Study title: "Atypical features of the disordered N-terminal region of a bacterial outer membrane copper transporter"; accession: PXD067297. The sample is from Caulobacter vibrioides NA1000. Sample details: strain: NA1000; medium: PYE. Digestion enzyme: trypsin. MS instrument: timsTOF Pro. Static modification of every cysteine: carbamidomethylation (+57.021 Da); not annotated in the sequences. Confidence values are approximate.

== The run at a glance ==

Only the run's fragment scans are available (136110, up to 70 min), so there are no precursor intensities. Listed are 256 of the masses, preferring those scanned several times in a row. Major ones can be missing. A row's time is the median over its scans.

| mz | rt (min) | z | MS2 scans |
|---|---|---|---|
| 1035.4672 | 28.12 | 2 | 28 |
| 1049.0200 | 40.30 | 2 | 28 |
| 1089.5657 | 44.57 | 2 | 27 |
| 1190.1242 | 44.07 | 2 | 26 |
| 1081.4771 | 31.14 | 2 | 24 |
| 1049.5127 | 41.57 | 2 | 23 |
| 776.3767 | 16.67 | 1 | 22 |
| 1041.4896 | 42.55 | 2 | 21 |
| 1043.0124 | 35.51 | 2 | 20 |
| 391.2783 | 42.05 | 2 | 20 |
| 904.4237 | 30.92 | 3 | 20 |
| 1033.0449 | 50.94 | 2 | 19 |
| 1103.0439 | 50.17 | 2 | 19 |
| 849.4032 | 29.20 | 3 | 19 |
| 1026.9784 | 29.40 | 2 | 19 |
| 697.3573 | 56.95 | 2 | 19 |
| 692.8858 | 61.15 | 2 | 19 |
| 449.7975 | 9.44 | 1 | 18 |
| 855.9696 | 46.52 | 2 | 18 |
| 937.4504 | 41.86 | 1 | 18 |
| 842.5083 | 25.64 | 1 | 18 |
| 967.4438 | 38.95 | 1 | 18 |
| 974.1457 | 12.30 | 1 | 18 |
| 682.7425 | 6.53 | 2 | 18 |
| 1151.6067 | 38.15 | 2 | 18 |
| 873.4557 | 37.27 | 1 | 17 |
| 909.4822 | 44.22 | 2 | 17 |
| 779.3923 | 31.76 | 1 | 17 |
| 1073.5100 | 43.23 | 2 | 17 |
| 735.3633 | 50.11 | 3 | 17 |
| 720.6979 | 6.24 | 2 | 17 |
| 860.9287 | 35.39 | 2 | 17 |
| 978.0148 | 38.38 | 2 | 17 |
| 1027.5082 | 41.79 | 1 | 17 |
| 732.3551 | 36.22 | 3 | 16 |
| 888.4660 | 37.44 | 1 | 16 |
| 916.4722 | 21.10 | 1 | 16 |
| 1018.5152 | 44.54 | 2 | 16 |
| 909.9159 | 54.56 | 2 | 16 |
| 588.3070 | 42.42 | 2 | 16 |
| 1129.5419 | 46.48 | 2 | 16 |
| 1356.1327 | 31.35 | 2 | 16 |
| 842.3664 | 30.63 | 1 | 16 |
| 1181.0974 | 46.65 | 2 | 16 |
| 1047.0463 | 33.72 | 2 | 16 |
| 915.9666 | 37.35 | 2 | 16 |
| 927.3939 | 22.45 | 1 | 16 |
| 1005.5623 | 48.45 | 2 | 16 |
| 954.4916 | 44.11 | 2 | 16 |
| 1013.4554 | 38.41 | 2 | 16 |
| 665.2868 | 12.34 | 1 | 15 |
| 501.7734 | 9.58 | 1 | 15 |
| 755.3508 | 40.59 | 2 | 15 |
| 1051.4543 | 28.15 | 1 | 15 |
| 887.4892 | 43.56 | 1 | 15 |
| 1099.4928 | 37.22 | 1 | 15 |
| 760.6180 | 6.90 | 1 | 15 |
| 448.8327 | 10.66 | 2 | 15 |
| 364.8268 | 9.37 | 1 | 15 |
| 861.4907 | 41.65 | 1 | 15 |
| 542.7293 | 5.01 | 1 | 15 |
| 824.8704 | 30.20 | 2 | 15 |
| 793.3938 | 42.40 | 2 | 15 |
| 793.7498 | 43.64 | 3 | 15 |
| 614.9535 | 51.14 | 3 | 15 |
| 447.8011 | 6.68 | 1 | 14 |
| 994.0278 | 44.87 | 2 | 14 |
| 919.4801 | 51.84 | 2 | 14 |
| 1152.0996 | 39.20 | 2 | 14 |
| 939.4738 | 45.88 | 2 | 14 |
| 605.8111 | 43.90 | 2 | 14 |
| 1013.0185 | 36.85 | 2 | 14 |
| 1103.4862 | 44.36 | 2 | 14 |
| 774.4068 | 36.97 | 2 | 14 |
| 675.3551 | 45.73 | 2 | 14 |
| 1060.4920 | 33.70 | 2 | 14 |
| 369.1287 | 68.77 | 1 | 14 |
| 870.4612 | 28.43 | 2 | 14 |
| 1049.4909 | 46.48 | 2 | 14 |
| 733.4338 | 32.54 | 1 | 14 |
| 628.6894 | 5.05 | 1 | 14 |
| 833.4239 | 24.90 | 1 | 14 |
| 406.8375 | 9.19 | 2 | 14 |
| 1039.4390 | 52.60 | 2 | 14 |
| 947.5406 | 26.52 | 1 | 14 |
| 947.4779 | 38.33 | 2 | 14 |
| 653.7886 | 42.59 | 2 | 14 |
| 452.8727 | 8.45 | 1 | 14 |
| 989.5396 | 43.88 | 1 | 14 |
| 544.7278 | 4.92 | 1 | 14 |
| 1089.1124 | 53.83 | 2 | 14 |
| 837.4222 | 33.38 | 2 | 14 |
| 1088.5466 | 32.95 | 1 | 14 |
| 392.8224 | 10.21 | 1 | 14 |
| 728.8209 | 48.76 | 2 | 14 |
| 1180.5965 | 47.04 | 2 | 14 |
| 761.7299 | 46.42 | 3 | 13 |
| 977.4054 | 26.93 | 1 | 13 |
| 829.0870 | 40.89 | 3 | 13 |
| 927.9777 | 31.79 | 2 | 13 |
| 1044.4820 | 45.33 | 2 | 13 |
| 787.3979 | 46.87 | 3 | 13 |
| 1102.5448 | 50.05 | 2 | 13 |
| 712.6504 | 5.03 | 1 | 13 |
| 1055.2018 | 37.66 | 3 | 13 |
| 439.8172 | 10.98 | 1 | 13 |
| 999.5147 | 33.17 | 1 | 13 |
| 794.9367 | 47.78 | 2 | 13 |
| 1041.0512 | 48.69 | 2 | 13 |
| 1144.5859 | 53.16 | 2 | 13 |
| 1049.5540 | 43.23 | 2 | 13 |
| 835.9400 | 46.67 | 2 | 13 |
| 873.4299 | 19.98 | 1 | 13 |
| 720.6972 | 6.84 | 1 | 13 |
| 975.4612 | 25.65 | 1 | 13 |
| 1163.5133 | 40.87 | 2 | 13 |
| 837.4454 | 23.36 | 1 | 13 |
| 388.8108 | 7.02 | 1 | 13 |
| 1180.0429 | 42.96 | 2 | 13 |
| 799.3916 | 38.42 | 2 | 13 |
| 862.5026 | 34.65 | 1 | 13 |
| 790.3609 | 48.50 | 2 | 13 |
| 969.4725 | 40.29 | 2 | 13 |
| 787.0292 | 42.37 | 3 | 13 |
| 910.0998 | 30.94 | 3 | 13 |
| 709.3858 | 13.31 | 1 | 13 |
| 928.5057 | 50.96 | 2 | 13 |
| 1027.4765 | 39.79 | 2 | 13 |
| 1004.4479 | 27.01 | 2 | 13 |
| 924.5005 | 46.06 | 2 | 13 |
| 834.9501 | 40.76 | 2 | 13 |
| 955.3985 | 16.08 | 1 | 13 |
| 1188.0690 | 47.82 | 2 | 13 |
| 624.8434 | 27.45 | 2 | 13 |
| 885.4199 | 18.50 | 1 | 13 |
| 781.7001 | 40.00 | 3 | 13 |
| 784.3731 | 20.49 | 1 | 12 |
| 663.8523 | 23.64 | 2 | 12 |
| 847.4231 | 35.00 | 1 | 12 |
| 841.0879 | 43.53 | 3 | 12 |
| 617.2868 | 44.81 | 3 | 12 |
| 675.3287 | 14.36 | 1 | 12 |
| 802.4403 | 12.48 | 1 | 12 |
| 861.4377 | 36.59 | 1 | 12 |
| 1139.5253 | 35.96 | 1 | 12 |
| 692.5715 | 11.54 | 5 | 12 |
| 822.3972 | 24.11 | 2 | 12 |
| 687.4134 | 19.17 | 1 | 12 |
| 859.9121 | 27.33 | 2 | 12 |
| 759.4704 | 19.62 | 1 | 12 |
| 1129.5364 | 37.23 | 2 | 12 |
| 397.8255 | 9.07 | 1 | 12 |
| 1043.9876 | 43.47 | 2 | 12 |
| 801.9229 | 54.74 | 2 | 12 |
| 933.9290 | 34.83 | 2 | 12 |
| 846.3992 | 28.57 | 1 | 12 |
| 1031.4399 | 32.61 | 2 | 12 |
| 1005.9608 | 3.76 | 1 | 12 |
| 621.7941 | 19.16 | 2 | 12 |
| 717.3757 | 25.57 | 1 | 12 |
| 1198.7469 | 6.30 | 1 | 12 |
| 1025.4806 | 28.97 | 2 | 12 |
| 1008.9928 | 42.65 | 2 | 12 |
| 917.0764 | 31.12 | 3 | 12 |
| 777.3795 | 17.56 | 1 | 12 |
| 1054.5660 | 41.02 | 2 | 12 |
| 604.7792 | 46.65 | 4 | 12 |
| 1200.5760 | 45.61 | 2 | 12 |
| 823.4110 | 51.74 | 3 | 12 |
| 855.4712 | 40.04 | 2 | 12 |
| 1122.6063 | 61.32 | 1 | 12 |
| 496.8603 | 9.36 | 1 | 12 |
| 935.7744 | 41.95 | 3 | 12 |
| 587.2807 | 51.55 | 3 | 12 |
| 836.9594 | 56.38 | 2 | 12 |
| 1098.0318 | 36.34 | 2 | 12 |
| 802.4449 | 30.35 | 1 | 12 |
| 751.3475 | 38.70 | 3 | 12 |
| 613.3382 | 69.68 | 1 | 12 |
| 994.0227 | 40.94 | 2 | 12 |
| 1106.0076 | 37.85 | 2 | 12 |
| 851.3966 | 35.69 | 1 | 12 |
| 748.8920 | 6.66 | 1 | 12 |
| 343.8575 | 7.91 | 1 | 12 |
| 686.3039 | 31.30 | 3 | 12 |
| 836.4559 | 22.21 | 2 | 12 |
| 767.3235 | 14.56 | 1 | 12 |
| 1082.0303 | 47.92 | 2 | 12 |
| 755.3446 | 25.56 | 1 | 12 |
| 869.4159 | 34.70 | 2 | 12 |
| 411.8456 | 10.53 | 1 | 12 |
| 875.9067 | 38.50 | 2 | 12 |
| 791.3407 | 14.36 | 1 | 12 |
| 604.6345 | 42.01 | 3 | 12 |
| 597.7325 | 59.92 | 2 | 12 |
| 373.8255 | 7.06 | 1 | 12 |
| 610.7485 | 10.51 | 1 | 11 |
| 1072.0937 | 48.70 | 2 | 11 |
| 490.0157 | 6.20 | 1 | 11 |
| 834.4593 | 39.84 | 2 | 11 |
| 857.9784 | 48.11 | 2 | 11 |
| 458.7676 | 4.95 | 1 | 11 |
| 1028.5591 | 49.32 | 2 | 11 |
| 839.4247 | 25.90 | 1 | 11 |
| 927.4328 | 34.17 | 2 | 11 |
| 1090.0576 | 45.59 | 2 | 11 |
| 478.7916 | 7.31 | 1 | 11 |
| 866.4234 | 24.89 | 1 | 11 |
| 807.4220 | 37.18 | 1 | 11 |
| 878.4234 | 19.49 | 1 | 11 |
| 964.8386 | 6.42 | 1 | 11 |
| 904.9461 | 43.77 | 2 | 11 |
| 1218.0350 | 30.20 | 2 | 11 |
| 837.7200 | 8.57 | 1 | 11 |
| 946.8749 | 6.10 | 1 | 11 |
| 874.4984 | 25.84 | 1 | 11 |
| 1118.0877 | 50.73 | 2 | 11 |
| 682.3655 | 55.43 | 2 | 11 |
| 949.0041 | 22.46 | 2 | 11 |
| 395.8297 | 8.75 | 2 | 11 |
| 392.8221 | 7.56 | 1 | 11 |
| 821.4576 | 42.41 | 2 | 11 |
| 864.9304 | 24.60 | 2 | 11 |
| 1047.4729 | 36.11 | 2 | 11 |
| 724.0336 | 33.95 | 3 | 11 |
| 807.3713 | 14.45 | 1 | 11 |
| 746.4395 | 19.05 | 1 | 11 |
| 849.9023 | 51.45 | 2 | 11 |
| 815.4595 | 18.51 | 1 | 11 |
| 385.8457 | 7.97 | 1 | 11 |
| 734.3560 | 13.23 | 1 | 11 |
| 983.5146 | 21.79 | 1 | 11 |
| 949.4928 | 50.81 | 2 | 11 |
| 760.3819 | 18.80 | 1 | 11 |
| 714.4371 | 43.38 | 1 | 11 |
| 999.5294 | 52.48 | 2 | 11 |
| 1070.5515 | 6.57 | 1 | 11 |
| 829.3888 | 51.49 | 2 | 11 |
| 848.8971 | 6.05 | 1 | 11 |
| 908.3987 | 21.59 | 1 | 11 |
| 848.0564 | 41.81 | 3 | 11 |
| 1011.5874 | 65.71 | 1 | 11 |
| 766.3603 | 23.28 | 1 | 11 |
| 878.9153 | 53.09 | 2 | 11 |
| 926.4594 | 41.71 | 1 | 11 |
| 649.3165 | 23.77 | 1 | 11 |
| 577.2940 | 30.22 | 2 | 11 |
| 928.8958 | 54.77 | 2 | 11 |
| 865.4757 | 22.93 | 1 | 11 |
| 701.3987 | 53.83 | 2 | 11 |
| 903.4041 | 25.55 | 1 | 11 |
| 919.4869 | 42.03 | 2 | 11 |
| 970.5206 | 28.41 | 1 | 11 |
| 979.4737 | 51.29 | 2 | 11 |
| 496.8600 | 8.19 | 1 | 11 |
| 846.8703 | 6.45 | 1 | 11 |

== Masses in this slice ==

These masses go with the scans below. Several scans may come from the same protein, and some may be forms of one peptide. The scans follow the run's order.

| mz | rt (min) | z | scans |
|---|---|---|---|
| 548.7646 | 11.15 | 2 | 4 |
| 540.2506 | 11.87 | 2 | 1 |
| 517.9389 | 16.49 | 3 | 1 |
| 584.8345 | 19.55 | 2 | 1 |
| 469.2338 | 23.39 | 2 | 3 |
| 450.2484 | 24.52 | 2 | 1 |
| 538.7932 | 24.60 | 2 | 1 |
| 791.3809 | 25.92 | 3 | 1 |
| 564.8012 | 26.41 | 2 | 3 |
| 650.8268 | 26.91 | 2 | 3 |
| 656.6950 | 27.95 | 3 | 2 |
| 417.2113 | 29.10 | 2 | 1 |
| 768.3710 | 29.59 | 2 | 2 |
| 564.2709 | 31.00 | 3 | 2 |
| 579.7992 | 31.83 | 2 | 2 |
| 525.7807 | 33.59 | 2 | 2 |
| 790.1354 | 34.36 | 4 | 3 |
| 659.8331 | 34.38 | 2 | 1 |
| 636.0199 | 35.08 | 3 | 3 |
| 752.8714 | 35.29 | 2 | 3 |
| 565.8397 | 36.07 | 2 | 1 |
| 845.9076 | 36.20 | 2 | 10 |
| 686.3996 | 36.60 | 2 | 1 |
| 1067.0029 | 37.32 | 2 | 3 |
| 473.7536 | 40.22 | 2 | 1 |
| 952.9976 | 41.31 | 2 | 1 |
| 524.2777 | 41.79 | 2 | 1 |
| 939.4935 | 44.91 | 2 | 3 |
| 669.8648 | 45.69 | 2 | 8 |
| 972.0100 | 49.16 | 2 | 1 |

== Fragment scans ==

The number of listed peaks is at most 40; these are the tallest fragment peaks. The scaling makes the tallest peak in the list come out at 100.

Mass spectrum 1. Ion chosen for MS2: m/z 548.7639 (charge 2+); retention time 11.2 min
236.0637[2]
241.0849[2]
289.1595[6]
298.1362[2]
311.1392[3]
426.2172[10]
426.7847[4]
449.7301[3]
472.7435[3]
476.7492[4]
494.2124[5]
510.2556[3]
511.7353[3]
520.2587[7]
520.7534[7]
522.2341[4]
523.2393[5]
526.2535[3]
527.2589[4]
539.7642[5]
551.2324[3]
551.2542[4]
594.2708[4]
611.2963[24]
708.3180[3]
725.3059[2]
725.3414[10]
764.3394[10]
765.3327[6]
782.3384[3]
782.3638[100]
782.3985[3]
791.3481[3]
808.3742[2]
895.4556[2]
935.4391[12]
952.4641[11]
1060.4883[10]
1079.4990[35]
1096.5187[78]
Top candidate: GSGIGNANHNR (0.99)
Protein: TonB dependent receptor (CCNA_03615, A0A0H3CDK2)
Fragment ions: 289.16 y2, 426.22 y3, 611.30 y5, 725.34 y6, 782.36 y7, 895.46 y8, 952.46 y9, 520.26 y10^2, 808.37 b9, 523.24 y4-NH3, 594.27 y5-NH3, 708.32 y6-NH3, 765.33 y7-NH3, 935.44 y9-NH3, 511.74 y10-NH3^2, 791.35 b9-NH3, 539.76 parent-H2O^2, 1096.52 parent

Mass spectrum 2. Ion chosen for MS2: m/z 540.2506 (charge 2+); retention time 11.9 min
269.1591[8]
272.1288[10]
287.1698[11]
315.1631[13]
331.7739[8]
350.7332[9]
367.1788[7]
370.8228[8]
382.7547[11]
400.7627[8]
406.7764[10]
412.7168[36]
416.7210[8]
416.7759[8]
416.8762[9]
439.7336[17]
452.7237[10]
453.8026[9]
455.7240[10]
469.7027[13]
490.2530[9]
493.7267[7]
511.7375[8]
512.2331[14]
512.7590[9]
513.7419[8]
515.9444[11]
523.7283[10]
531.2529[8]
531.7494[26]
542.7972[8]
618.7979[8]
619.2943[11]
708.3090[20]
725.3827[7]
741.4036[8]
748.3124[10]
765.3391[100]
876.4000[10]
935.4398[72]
Top candidate: GSGIGNANHN(-nh3)R (0.20) or GSGIGNAN(-nh3)HNR (0.10) or GSGIGN(-nh3)ANHNR (0.10) or none of these (0.60)
Protein: TonB dependent receptor (CCNA_03615, A0A0H3CDK2), if the peptide is right
Fragment ions (first sequence): 272.13 y2, 708.31 y6, 765.34 y7, 935.44 y9, 511.74 y10^2, 315.16 b4, 748.31 y7-NH3, 287.17 a4, 531.25 parent-H2O^2

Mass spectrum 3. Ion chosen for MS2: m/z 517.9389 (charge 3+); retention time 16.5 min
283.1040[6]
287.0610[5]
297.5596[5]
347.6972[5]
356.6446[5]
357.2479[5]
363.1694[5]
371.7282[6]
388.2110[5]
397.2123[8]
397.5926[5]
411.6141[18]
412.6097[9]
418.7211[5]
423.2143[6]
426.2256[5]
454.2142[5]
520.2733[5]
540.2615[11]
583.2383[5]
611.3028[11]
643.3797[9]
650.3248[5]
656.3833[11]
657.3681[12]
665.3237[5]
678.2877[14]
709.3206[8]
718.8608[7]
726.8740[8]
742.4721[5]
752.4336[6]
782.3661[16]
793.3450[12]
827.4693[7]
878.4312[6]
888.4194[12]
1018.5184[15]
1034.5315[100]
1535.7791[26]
Against scan 1, this peptide measures about 455.28 Da heavier. Recurring here: scan 1's y3, y5 and y7.
Top candidate: VSIRGSGIGNANHNR (0.99)
Protein: TonB dependent receptor (CCNA_03615, A0A0H3CDK2)
Fragment ions: 426.23 y3, 540.26 y4, 611.30 y5, 363.17 y6^2, 782.37 y7, 726.87 y14^2, 657.37 b7, 827.47 b9, 878.43 y8-NH3, 752.43 b8-H2O

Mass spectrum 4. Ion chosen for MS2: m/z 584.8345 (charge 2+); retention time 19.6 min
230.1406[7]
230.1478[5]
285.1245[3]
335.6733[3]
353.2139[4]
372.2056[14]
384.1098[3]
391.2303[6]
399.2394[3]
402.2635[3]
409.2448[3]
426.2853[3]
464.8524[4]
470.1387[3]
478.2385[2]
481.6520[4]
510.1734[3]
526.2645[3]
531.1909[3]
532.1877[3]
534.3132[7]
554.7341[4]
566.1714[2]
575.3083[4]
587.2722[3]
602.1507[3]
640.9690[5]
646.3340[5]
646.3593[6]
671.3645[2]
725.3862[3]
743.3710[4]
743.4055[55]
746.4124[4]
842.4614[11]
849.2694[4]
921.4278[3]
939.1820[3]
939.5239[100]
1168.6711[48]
Top candidate: TKPVPADVVSR (0.99)
Protein: FAD/FMN-containing dehydrogenase (CCNA_03500, A0A0H3CD86)
Fragment ions: 575.31 y5, 646.36 y6, 743.41 y7, 372.21 y7^2, 842.46 y8, 939.52 y9, 534.31 y10^2, 230.15 b2, 725.39 y7-H2O, 409.24 b4-NH3, 1168.67 parent

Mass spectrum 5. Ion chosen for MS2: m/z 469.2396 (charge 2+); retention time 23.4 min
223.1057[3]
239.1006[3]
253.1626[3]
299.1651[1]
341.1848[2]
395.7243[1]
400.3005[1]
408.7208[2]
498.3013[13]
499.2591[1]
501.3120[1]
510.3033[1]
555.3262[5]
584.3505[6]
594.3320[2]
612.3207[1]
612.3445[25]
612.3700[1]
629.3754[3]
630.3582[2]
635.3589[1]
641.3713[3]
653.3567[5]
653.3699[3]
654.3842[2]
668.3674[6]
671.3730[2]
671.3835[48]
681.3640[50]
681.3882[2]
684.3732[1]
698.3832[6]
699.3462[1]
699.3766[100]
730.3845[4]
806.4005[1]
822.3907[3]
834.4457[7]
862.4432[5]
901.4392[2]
Top candidate: IRLDGGSYG (0.50) or IRIDGGSYG (0.50)
Protein: TonB dependent receptor (CCNA_03615, A0A0H3CDK2)
Fragment ions (first sequence): 239.10 y2, 498.30 b4, 555.33 b5, 612.34 b6, 699.38 b7, 862.44 b8, 253.16 b2-NH3, 594.33 b6-H2O, 681.36 b7-H2O, 341.18 b7-H2O^2, 584.35 a6, 671.38 a7, 834.45 a8

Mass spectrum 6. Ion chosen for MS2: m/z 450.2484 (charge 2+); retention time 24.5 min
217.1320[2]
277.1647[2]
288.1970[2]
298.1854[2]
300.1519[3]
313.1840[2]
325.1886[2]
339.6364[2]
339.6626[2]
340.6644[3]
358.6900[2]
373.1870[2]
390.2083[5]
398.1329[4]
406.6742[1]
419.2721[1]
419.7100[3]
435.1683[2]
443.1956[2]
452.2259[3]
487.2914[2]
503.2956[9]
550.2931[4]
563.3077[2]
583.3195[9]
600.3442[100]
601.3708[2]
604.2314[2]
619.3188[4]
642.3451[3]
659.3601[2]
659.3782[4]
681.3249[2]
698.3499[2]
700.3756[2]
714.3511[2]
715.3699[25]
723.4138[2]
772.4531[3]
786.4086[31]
Top candidate: IADPLNTR (0.99)
Protein: TonB dependent receptor (CCNA_03615, A0A0H3CDK2)
Fragment ions: 390.21 y3, 503.30 y4, 600.34 y5, 715.37 y6, 786.41 y7, 300.15 b3, 583.32 y5-NH3, 698.35 y6-NH3, 325.19 int PLN

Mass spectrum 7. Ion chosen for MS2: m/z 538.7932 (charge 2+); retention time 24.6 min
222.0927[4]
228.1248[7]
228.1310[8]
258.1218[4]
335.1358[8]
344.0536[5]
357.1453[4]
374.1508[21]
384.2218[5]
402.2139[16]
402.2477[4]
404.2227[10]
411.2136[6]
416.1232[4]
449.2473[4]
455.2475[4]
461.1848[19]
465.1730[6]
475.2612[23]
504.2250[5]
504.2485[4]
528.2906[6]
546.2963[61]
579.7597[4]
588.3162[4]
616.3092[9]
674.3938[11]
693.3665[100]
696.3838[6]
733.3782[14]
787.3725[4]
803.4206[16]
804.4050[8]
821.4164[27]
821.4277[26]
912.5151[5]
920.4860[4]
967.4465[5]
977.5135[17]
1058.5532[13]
Top candidate: VGVQFAATQR (0.99)
Protein: Diguanylate receptor protein dgrA (dgrA, A0A0H3C8I1)
Fragment ions: 404.22 y3, 475.26 y4, 546.30 y5, 693.37 y6, 821.43 y7, 411.21 y7^2, 920.49 y8, 977.51 y9, 384.22 b4, 528.29 y5-H2O, 803.42 y7-H2O, 804.41 y7-NH3, 402.21 y7-H2O^2, 228.13 int VQ

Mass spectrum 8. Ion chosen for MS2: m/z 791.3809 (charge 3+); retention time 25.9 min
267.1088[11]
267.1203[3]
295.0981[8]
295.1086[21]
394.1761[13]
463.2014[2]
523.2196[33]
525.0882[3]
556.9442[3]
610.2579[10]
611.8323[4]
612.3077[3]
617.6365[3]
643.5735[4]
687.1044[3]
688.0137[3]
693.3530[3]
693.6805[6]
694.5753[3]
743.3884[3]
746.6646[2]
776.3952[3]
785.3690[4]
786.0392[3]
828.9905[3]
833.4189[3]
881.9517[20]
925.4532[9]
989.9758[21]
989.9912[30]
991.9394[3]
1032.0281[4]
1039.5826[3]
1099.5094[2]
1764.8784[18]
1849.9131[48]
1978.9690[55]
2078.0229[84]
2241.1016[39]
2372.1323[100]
Top candidate: MYVESPNEEAPRPVQNQLDR (0.90)
Protein: Regulator of CtrA degradation RcdA (rcdA, A0A0H3CD07)
Fragment ions: 611.83 y10^2, 776.40 y13^2, 833.42 y14^2, 881.95 y15^2, 1849.91 y16, 925.45 y16^2, 1978.97 y17, 989.98 y17^2, 2078.02 y18, 2241.10 y19, 295.11 b2, 394.18 b3, 523.22 b4, 610.26 b5, 1099.51 b19^2, 267.12 a2, 785.37 parent-H2O^3, 2372.13 parent

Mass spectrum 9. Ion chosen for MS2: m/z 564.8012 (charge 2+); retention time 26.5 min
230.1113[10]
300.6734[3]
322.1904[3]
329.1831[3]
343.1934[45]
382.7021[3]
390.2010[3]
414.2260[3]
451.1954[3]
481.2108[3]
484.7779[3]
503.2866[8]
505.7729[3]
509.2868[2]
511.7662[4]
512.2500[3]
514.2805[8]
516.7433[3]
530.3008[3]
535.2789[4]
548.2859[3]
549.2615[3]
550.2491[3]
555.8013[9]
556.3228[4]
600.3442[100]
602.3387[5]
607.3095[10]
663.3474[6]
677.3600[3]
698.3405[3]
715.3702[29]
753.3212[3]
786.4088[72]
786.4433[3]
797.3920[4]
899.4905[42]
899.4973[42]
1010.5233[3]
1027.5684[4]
Relative to scan 6, the neutral mass is about 229.11 Da heavier. The peaks in common include scan 6's y4, y5, y6 and y7.
Top candidate: TQIADPLNTR (0.99)
Protein: TonB dependent receptor (CCNA_03615, A0A0H3CDK2)
Fragment ions: 503.29 y4, 600.34 y5, 300.67 y5^2, 715.37 y6, 786.41 y7, 899.50 y8, 1027.57 y9, 514.28 y9^2, 230.11 b2, 343.19 b3, 698.34 y6-NH3, 1010.52 y9-NH3, 505.77 y9-NH3^2, 555.80 parent-H2O^2, 329.18 int LNT

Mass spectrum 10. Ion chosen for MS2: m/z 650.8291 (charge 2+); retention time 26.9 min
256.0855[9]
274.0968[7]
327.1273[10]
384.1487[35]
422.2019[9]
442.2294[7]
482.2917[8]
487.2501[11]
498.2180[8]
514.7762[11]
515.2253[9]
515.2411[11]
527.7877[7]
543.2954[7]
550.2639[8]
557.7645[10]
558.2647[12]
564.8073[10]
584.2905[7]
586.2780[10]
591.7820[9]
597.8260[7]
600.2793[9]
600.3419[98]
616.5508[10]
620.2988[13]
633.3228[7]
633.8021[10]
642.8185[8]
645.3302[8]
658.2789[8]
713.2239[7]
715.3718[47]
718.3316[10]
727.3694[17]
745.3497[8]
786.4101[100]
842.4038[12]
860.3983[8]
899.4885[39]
Against scan 9, the neutral mass is about 172.06 Da heavier. The peaks in common include that scan's y5, y6, y7 and y8. Moved by the same mass: scan 9's b3 to 515.24 (b5 here).
Top candidate: GDTQIADPLNTR (0.90)
Protein: TonB dependent receptor (CCNA_03615, A0A0H3CDK2)
Fragment ions: 600.34 y5, 715.37 y6, 786.41 y7, 899.49 y8, 564.81 y10^2, 274.10 b3, 515.24 b5, 586.28 b6, 384.15 b4-H2O, 498.22 b5-NH3, 487.25 a5

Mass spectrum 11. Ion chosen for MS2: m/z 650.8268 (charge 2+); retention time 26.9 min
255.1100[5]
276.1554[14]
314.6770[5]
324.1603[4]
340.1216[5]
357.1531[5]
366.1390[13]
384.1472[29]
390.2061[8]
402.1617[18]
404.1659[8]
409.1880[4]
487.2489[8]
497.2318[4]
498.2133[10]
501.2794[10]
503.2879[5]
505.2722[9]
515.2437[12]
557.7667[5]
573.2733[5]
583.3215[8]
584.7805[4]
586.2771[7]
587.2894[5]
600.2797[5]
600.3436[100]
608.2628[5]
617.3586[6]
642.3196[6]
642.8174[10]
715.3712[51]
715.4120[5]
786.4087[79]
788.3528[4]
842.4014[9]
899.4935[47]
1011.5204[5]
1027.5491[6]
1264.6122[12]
The same precursor as scan 10 and at about the same time. The peaks in common include scan 10's b5, b6, y5, y6, y7 and y8.
Top candidate: GDTQIADPLNTR (0.99)
Protein: TonB dependent receptor (CCNA_03615, A0A0H3CDK2)
Fragment ions: 390.21 y3, 503.29 y4, 600.34 y5, 715.37 y6, 786.41 y7, 899.49 y8, 1027.55 y9, 402.16 b4, 515.24 b5, 586.28 b6, 583.32 y5-NH3, 505.27 y9-H2O^2, 384.15 b4-H2O, 497.23 b5-H2O, 498.21 b5-NH3, 487.25 a5, 642.32 parent-NH3^2

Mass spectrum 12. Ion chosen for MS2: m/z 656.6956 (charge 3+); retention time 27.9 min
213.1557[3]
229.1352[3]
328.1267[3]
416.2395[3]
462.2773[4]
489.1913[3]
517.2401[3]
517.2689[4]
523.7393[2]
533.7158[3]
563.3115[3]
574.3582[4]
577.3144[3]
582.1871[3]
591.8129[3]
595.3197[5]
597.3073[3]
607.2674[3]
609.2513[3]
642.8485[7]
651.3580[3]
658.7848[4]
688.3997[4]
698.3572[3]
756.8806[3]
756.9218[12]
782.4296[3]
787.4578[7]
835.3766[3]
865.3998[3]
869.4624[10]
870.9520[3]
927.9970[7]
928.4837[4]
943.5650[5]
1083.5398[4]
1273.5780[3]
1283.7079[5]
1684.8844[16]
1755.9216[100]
Top candidate: LVAGDTKPDQGVVNIGASVK (0.99)
Protein: Probable ATP-binding protein YbiT (CCNA_01050, A0A0H3C5C8)
Fragment ions: 574.36 y6, 688.40 y7, 787.46 y8, 943.57 y10, 1283.71 y13, 756.92 y15^2, 1684.88 y17, 1755.92 y18, 928.00 y19^2, 213.16 b2, 782.43 b8, 869.46 y18-H2O^2

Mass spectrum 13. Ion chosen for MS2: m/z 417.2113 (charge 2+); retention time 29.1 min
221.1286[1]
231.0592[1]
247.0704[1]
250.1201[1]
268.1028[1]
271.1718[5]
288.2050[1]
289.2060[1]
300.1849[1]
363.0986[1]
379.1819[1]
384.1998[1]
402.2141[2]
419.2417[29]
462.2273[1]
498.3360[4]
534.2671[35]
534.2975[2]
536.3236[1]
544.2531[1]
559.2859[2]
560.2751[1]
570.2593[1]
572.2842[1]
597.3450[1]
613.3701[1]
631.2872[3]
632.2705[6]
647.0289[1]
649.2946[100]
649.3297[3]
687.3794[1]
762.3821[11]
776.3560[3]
Top candidate: ALDDMLR (0.99)
Protein: TonB dependent receptor (CCNA_03615, A0A0H3CDK2)
Fragment ions: 288.21 y2, 419.24 y3, 534.27 y4, 649.29 y5, 762.38 y6, 271.17 y2-NH3, 402.21 y3-NH3, 631.29 y5-H2O, 632.27 y5-NH3, 231.06 int DD

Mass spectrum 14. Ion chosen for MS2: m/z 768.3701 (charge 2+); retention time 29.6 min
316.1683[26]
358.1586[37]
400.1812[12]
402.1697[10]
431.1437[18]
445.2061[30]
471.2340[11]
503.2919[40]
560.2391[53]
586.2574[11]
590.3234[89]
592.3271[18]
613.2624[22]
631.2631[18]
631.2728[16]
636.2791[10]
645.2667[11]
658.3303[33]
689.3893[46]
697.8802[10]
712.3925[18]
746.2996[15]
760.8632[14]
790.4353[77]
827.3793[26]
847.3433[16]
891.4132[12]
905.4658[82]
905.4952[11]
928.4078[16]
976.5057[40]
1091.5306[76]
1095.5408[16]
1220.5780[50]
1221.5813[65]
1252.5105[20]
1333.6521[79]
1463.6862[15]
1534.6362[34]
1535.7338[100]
Top candidate: AMIEDADTVSSLGAR (0.99)
Protein: GCN5-related N-acetyltransferase (CCNA_02154, A0A0H3C8C5)
Fragment ions: 503.29 y5, 590.32 y6, 689.39 y7, 790.44 y8, 905.47 y9, 976.51 y10, 1091.53 y11, 1220.58 y12, 1333.65 y13, 316.17 b3, 445.21 b4, 560.24 b5, 631.27 b6, 746.30 b7, 847.34 b8, 658.33 y13-H2O^2, 613.26 b6-H2O, 928.41 b9-H2O, 1535.73 parent, 358.16 int IED, 1221.58 y12 M+1

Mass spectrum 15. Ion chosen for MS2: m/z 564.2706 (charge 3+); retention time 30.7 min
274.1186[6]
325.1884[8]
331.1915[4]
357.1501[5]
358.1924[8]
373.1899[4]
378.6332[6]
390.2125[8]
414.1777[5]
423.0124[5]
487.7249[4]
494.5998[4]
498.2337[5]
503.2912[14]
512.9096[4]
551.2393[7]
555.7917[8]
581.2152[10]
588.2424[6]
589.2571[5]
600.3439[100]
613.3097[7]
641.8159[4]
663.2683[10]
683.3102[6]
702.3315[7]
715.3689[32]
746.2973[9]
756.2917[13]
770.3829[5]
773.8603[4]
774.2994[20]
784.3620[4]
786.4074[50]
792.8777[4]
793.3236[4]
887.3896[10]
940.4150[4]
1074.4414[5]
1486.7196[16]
Against scan 10, this peptide measures about 390.15 Da heavier. Recurring here: scan 10's y5, y6 and y7.
Top candidate: ADGFGDTQIADPLNTR (0.90)
Protein: TonB dependent receptor (CCNA_03615, A0A0H3CDK2)
Fragment ions: 390.21 y3, 503.29 y4, 600.34 y5, 715.37 y6, 358.19 y6^2, 786.41 y7, 555.79 y10-H2O^2, 613.31 y11-H2O^2, 641.82 y12-H2O^2, 1486.72 y14-H2O, 774.30 b8-H2O, 887.39 b9-H2O, 1074.44 b11-NH3, 325.19 int PLN

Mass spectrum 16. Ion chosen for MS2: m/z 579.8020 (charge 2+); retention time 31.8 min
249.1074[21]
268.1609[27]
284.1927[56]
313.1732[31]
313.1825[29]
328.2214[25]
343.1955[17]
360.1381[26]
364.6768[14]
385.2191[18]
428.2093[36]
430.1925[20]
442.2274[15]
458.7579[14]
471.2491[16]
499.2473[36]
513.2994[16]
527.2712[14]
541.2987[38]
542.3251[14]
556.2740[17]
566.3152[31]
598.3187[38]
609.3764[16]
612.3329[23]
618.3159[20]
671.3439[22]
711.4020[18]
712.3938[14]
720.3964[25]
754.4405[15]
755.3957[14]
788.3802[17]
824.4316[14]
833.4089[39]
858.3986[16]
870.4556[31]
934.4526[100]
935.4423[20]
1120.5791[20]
Top candidate: GLIADAAVAQTE (0.80) or none of these (0.20)
Protein: FAD/FMN-containing dehydrogenase (CCNA_03500, A0A0H3CD86), if the peptide is right
Fragment ions: 249.11 y2, 618.32 y6, 284.19 b3, 541.30 b6, 612.33 b7, 711.40 b8, 360.14 y3-NH3, 430.19 y4-H2O, 671.34 y7-H2O, 513.30 a6

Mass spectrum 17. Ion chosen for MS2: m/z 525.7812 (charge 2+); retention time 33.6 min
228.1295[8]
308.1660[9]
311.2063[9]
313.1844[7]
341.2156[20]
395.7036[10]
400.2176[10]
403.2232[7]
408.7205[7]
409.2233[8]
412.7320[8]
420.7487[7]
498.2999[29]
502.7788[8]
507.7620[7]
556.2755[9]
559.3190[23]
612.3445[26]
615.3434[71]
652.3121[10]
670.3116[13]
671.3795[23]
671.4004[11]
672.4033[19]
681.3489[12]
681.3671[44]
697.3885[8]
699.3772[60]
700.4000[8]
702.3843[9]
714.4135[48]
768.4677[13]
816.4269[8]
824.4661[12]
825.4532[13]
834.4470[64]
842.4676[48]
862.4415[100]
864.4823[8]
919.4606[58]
Top candidate: IRLDGGSYGL (0.50) or IRIDGGSYGL (0.50)
Protein: TonB dependent receptor (CCNA_03615, A0A0H3CDK2)
Fragment ions (first sequence): 498.30 b4, 612.34 b6, 699.38 b7, 862.44 b8, 919.46 b9, 681.37 b7-H2O, 671.38 a7, 834.45 a8

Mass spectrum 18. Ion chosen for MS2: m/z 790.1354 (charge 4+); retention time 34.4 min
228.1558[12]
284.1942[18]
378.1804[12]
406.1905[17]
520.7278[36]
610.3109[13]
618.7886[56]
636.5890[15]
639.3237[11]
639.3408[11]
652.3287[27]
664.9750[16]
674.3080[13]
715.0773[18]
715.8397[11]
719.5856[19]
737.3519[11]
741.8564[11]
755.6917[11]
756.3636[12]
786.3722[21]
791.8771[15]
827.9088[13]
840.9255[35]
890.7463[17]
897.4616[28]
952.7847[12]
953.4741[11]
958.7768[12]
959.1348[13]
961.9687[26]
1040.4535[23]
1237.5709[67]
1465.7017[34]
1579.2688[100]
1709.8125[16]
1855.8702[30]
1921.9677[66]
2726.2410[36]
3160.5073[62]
Top candidate: IVAFGHVGDGNVHYDVLQPVGGDGDAHGAQR (0.90)
Protein: FAD/FMN-containing dehydrogenase (CCNA_03500, A0A0H3CD86)
Fragment ions: 639.32 y6, 406.19 y8^2, 1040.45 y11, 520.73 y11^2, 618.79 y13^2, 890.75 y26^3, 958.78 y28^3, 284.19 b3, 953.47 b10, 652.33 b13^2, 840.93 b16^2, 897.46 b17^2, 1921.97 b18, 674.31 y14-NH3^2, 1579.27 parent^2

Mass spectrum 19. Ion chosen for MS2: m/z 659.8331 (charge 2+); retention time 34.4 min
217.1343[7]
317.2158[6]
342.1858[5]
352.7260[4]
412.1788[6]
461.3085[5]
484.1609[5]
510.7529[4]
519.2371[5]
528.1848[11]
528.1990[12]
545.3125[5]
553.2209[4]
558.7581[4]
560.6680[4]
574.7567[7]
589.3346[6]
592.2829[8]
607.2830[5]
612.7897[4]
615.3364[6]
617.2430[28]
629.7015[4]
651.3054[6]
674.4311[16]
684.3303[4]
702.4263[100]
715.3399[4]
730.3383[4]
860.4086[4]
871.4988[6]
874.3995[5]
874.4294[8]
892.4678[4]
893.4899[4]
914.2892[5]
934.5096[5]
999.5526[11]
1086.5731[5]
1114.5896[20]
Top candidate: RFLATLPAEDDA (0.90)
Protein: Diguanylate receptor protein dgrA (dgrA, A0A0H3C8I1)
Fragment ions: 617.24 y6, 730.34 y7, 589.33 b5, 702.43 b6, 999.55 b9, 1114.59 b10, 674.43 a6

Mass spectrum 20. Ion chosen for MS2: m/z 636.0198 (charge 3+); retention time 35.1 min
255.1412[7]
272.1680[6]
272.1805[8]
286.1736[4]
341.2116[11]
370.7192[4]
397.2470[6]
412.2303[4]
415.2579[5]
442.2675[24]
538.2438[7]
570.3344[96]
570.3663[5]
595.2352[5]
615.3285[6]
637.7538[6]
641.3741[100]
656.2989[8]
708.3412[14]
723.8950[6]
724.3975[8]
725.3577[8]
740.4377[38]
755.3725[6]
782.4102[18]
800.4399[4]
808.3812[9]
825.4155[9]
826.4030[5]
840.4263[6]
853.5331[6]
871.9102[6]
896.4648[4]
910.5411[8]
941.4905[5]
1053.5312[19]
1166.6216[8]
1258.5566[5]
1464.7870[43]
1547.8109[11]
Top candidate: GVAITPQGGNTGLVAGQIPR (0.90)
Protein: FAD/FMN-containing dehydrogenase (CCNA_03500, A0A0H3CD86)
Fragment ions: 272.17 y2, 570.33 y5, 641.37 y6, 740.44 y7, 370.72 y7^2, 853.53 y8, 910.54 y9, 1464.79 y15, 341.21 b4, 442.27 b5, 724.40 b8, 1053.53 b12, 1166.62 b13, 255.14 y2-NH3, 723.90 y15-H2O^2, 1547.81 y16-H2O, 286.17 int AIT

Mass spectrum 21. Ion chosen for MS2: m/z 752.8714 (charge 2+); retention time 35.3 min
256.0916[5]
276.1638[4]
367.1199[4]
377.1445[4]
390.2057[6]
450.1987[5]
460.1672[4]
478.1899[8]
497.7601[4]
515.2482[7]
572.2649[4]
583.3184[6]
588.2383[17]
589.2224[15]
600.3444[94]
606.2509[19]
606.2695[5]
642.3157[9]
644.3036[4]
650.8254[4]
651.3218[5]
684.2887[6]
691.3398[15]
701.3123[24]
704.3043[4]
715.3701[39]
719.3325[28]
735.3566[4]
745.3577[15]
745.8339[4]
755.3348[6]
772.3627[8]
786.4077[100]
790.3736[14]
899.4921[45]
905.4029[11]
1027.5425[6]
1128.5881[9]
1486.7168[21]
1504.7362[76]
Compared with scan 15, this peptide measures about 186.06 Da lighter. Recurring here: that scan's y3, y5, y6 and y7.
Top candidate: GFGDTQIADPLNTR (0.99)
Protein: TonB dependent receptor (CCNA_03615, A0A0H3CDK2)
Fragment ions: 276.16 y2, 390.21 y3, 600.34 y5, 715.37 y6, 786.41 y7, 899.49 y8, 1027.54 y9, 1128.59 y10, 650.83 y12^2, 377.14 b4, 478.19 b5, 606.25 b6, 719.33 b7, 790.37 b8, 905.40 b9, 583.32 y5-NH3, 642.32 y12-NH3^2, 588.24 b6-H2O, 589.22 b6-NH3, 701.31 b7-H2O, 772.36 b8-H2O, 450.20 a5, 691.34 a7, 1504.74 parent, 651.32 y12^2 M+1

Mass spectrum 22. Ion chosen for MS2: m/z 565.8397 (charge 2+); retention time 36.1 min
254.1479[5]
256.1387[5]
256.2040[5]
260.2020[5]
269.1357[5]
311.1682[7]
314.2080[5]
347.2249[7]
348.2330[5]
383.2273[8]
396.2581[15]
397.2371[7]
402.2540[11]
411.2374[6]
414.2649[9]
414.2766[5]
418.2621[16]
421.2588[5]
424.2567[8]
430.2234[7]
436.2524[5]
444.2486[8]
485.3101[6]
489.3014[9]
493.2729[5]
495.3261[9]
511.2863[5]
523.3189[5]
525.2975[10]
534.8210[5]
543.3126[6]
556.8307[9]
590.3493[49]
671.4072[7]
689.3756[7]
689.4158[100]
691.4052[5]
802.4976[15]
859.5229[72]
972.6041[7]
Top candidate: GTLGIVTAASLK (0.99)
Protein: FAD/FMN-containing dehydrogenase (CCNA_03500, A0A0H3CD86)
Fragment ions: 347.22 y3, 418.26 y4, 489.30 y5, 590.35 y6, 689.42 y7, 802.50 y8, 859.52 y9, 972.60 y10, 671.41 y7-H2O, 421.26 y9-H2O^2, 254.15 b3-H2O, 311.17 b4-H2O, 424.26 b5-H2O, 523.32 b6-H2O, 556.83 parent-H2O^2, 314.21 int IVT

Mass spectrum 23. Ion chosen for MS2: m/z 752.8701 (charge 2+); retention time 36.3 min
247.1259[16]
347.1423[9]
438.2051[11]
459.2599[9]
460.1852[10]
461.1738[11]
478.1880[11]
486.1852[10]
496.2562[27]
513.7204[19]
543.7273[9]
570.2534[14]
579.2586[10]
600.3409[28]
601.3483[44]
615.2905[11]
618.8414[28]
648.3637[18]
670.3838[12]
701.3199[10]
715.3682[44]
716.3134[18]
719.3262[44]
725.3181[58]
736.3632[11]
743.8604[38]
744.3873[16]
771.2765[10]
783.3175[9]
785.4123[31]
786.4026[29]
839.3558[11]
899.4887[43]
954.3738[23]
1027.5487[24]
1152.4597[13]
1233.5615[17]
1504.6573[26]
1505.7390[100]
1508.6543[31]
Same precursor as scan 21. Recurring here: that scan's b5, b7, y5, y6, y7, y8 and y9.
Top candidate: GFGDTQIADPLNTR (0.90)
Protein: TonB dependent receptor (CCNA_03615, A0A0H3CDK2)
Fragment ions: 600.34 y5, 715.37 y6, 786.40 y7, 899.49 y8, 1027.55 y9, 478.19 b5, 719.33 b7, 460.19 b5-H2O, 701.32 b7-H2O, 743.86 parent-H2O^2

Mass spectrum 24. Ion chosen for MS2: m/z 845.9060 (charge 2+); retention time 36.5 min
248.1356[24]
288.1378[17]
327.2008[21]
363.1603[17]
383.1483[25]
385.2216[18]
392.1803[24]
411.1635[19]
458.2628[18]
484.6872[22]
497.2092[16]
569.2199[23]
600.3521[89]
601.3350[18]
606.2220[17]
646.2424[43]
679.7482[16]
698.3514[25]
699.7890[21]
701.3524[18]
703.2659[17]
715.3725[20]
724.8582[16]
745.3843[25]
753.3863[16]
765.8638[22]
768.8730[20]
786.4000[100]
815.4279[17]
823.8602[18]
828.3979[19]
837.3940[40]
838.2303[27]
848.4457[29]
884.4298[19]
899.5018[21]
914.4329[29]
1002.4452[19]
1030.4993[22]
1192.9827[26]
Same neutral mass as scan 15, at another charge, but 6 min later. The peaks in common include that scan's y5, y6 and y7.
Top candidate: ADGFGDTQIADPLNTR (0.85) or none of these (0.15)
Protein: TonB dependent receptor (CCNA_03615, A0A0H3CDK2)
Fragment ions: 600.35 y5, 715.37 y6, 786.40 y7, 899.50 y8, 698.35 y6-NH3, 646.24 b7-H2O, 837.39 parent-NH3^2

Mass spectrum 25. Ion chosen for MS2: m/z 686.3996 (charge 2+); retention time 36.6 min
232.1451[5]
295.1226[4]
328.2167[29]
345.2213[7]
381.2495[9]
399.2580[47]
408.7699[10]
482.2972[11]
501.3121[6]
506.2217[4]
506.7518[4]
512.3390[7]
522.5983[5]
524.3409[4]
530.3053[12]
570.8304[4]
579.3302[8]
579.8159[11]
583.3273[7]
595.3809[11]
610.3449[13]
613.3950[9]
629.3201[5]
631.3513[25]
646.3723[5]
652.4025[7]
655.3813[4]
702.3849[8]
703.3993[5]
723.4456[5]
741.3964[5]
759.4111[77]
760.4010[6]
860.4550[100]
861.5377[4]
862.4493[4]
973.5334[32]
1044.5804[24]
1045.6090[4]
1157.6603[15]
Top candidate: TIIAITGATGQLGR (0.99)
Protein: Triphenylmethane reductase (TMR)-like protein (CCNA_03480, A0A0H3CDD8)
Fragment ions: 345.22 y3, 530.31 y5, 631.35 y6, 702.38 y7, 759.41 y8, 860.46 y9, 973.53 y10, 1044.58 y11, 1157.66 y12, 579.33 y12^2, 328.22 b3, 399.26 b4, 512.34 b5, 613.40 b6, 741.40 y8-H2O, 570.83 y12-NH3^2, 381.25 b4-H2O, 595.38 b6-H2O, 652.40 b7-H2O, 723.45 b8-H2O

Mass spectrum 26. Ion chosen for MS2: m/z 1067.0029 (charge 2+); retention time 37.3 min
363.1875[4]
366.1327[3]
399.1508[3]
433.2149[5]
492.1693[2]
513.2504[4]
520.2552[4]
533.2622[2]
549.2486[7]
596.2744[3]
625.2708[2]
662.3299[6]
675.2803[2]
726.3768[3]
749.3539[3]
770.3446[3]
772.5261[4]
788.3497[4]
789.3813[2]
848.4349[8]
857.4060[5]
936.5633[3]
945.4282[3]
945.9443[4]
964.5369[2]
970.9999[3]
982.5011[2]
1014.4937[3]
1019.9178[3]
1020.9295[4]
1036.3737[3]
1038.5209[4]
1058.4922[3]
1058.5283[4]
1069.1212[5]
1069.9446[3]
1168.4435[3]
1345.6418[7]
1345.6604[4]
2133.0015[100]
Top candidate: MITGQEQPDDGIVSIDAGMR (0.90)
Protein: Probable ATP-binding protein YbiT (CCNA_01050, A0A0H3C5C8)
Fragment ions: 363.19 y3, 549.25 y5, 662.33 y6, 749.35 y7, 848.43 y8, 1345.64 y13, 788.35 b7, 857.41 y16-NH3^2, 513.25 b5-H2O, 770.34 b7-H2O, 1058.49 parent-NH3^2, 2133.00 parent

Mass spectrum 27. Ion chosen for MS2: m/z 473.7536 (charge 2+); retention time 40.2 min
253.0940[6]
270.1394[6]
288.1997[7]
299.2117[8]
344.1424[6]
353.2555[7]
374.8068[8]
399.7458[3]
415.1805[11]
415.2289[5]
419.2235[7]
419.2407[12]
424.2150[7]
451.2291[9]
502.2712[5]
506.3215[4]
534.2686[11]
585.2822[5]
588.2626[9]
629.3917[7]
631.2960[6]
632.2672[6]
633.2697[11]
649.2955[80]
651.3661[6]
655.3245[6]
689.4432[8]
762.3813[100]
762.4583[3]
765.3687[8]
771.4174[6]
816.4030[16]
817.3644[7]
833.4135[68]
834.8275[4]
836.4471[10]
Compared with scan 13, this peptide measures about 113.08 Da heavier. Shared peaks include scan 13's y2, y3, y4, y5 and y6.
Top candidate: LALDDMLR (0.99)
Protein: TonB dependent receptor (CCNA_03615, A0A0H3CDK2)
Fragment ions: 288.20 y2, 419.24 y3, 534.27 y4, 649.30 y5, 762.38 y6, 833.41 y7, 632.27 y5-NH3, 344.14 int LDD, 415.18 int ALDD

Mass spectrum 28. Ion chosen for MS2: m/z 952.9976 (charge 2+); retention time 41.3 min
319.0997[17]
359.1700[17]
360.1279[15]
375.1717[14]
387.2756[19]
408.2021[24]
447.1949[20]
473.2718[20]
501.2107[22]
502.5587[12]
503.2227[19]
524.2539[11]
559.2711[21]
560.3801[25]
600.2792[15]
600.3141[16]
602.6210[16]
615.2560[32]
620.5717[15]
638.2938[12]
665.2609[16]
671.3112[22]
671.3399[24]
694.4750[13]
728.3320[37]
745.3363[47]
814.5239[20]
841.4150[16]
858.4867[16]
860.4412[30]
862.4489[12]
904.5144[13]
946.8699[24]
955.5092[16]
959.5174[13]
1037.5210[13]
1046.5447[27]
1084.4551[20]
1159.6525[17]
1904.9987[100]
Top candidate: GSCTIGGLISTNAGGTAVLR (0.75) or none of these (0.25)
Protein: FAD/FMN-containing dehydrogenase (CCNA_03500, A0A0H3CD86), if the peptide is right
Fragment ions: 387.28 y3, 858.49 y9, 1159.65 y12, 501.21 b5-H2O, 615.26 b7-H2O, 1905.00 parent, 375.17 int CTI

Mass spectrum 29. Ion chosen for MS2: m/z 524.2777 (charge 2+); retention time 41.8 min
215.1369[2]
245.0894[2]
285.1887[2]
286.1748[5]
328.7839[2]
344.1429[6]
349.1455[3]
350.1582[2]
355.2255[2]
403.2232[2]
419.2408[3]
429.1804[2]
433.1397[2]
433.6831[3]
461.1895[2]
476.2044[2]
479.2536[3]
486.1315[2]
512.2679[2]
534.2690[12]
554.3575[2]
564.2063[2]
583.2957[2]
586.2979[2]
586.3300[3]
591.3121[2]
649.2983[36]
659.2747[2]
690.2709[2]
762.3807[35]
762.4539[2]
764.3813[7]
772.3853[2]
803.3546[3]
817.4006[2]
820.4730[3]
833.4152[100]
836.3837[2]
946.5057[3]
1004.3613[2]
Compared with scan 27, this peptide measures about 101.05 Da heavier. Shared peaks include that scan's y3, y4, y5, y6 and y7.
Top candidate: TLALDDMLR (0.99)
Protein: TonB dependent receptor (CCNA_03615, A0A0H3CDK2)
Fragment ions: 419.24 y3, 534.27 y4, 649.30 y5, 762.38 y6, 833.42 y7, 946.51 y8, 215.14 b2, 286.17 b3, 344.14 int LDD

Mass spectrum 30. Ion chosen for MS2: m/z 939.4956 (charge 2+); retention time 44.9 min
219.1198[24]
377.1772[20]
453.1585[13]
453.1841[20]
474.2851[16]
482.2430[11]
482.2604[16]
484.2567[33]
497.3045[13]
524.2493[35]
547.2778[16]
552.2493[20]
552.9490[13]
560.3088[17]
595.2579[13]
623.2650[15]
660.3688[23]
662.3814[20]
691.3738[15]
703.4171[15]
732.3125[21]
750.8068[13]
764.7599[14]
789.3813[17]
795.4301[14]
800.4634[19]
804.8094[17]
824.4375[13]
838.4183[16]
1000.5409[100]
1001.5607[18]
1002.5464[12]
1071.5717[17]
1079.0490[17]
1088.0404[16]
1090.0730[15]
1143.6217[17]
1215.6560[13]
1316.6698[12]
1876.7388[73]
Top candidate: VYSMAIAAAEAPGLVTGTR (0.65) or none of these (0.35)
Protein: protein-glutamate O-methyltransferase (CCNA_03586, A0A0H3CBZ1), if the peptide is right
Fragment ions: 703.42 y7, 800.46 y8, 1000.54 y10, 1071.57 y11, 552.25 b5, 453.18 int YSMA

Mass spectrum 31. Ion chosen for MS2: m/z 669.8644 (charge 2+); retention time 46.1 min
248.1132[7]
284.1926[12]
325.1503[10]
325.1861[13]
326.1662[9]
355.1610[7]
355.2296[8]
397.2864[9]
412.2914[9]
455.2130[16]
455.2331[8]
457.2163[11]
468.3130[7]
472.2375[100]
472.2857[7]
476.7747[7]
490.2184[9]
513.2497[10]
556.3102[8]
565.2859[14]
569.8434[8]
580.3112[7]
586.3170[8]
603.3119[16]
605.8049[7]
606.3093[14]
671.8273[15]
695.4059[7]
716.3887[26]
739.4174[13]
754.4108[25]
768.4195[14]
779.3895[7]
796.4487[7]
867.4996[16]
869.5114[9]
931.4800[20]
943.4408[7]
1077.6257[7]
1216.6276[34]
Top candidate: GLLIAQDGVPLNE (0.99)
Protein: TonB dependent receptor (CCNA_03615, A0A0H3CDK2)
Fragment ions: 472.24 y4, 284.19 b3, 397.29 b4, 468.31 b5, 768.42 b8, 867.50 b9, 1077.63 b11, 455.21 y4-NH3, 325.19 int PLN

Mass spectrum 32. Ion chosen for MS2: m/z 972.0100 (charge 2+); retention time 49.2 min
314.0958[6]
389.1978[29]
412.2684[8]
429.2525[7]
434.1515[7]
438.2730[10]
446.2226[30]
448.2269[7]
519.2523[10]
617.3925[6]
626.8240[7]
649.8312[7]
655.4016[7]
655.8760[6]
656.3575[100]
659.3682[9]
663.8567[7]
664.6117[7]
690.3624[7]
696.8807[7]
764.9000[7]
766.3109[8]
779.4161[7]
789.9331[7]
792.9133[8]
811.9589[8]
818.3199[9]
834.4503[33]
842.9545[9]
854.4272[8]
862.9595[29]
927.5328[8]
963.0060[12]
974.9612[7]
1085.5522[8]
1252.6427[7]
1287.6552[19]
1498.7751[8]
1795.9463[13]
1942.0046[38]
Top candidate: IAYTSLLHADTTPIGLGAE (0.90)
Protein: Triphenylmethane reductase (TMR)-like protein (CCNA_03480, A0A0H3CDD8)
Fragment ions: 389.20 y4, 446.22 y5, 656.36 y7, 1085.55 b10, 1287.66 b12, 834.45 b16^2, 862.96 b17^2, 1795.95 b18, 963.01 parent-H2O^2

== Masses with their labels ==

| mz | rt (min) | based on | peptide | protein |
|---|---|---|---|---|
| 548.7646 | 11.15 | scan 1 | GSGIGNANHNR | TonB dependent receptor (A0A0H3CDK2) |
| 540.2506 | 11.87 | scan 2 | GSGIGNANHN(-nh3)R (only a guess) | TonB dependent receptor (A0A0H3CDK2), if the peptide is right |
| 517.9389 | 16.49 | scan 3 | VSIRGSGIGNANHNR | TonB dependent receptor (A0A0H3CDK2) |
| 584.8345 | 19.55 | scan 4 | TKPVPADVVSR | FAD/FMN-containing dehydrogenase (A0A0H3CD86) |
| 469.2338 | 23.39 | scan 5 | IRLDGGSYG (I or L uncertain) | TonB dependent receptor (A0A0H3CDK2) |
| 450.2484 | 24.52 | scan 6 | IADPLNTR | TonB dependent receptor (A0A0H3CDK2) |
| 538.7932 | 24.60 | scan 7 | VGVQFAATQR | dgrA |
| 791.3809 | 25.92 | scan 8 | MYVESPNEEAPRPVQNQLDR | rcdA |
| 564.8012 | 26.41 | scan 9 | TQIADPLNTR | TonB dependent receptor (A0A0H3CDK2) |
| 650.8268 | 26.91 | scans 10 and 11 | GDTQIADPLNTR | TonB dependent receptor (A0A0H3CDK2) |
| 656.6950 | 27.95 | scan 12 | LVAGDTKPDQGVVNIGASVK | Probable ATP-binding protein YbiT (A0A0H3C5C8) |
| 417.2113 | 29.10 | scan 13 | ALDDMLR | TonB dependent receptor (A0A0H3CDK2) |
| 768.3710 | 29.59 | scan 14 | AMIEDADTVSSLGAR | GCN5-related N-acetyltransferase (A0A0H3C8C5) |
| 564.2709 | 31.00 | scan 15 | ADGFGDTQIADPLNTR | TonB dependent receptor (A0A0H3CDK2) |
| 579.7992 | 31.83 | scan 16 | GLIADAAVAQTE (uncertain) | FAD/FMN-containing dehydrogenase (A0A0H3CD86), if the peptide is right |
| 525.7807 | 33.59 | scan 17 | IRLDGGSYGL (I or L uncertain) | TonB dependent receptor (A0A0H3CDK2) |
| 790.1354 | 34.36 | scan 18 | IVAFGHVGDGNVHYDVLQPVGGDGDAHGAQR | FAD/FMN-containing dehydrogenase (A0A0H3CD86) |
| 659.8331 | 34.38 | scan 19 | RFLATLPAEDDA | dgrA |
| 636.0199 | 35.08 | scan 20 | GVAITPQGGNTGLVAGQIPR | FAD/FMN-containing dehydrogenase (A0A0H3CD86) |
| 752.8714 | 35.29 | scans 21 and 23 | GFGDTQIADPLNTR | TonB dependent receptor (A0A0H3CDK2) |
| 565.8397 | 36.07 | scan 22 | GTLGIVTAASLK | FAD/FMN-containing dehydrogenase (A0A0H3CD86) |
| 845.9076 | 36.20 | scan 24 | ADGFGDTQIADPLNTR | TonB dependent receptor (A0A0H3CDK2) |
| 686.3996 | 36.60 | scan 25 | TIIAITGATGQLGR | Triphenylmethane reductase (TMR)-like protein (A0A0H3CDD8) |
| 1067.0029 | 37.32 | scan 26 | MITGQEQPDDGIVSIDAGMR | Probable ATP-binding protein YbiT (A0A0H3C5C8) |
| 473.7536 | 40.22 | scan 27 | LALDDMLR | TonB dependent receptor (A0A0H3CDK2) |
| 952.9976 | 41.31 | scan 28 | GSCTIGGLISTNAGGTAVLR (uncertain) | FAD/FMN-containing dehydrogenase (A0A0H3CD86), if the peptide is right |
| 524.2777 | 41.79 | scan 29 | TLALDDMLR | TonB dependent receptor (A0A0H3CDK2) |
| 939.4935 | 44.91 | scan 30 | VYSMAIAAAEAPGLVTGTR (uncertain) | protein-glutamate O-methyltransferase (A0A0H3CBZ1), if the peptide is right |
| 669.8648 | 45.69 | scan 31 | GLLIAQDGVPLNE | TonB dependent receptor (A0A0H3CDK2) |
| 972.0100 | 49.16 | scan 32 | IAYTSLLHADTTPIGLGAE | Triphenylmethane reductase (TMR)-like protein (A0A0H3CDD8) |

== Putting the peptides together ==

- Scans 1, 3, 5, 6, 9, 10, 11, 13, 15, 17, 21, 23, 24, 27, 29 and 31: 13 peptides of TonB dependent receptor (CCNA_03615, A0A0H3CDK2). These scans cover residues 79-87, 104-147 and 185-194 of its 686 residues. Scan 2 may belong here too.
- Scans 4, 18, 20 and 22: 4 peptides of FAD/FMN-containing dehydrogenase (CCNA_03500, A0A0H3CD86). These scans cover residues 2-12, 67-86, 203-214 and 376-406 of its 469 residues. Scans 16 and 28 may belong here too.
- Scans 7 and 19: 2 peptides of Diguanylate receptor protein dgrA (dgrA, A0A0H3C8I1). These scans cover residues 81-90 and 107-118 of its 118 residues.
- Scans 12 and 26: 2 peptides of Probable ATP-binding protein YbiT (CCNA_01050, A0A0H3C5C8). These scans cover residues 46-65 and 369-388 of its 542 residues.
- Scans 25 and 32: 2 peptides of Triphenylmethane reductase (TMR)-like protein (CCNA_03480, A0A0H3CDD8). These scans cover residues 2-15 and 98-116 of its 284 residues.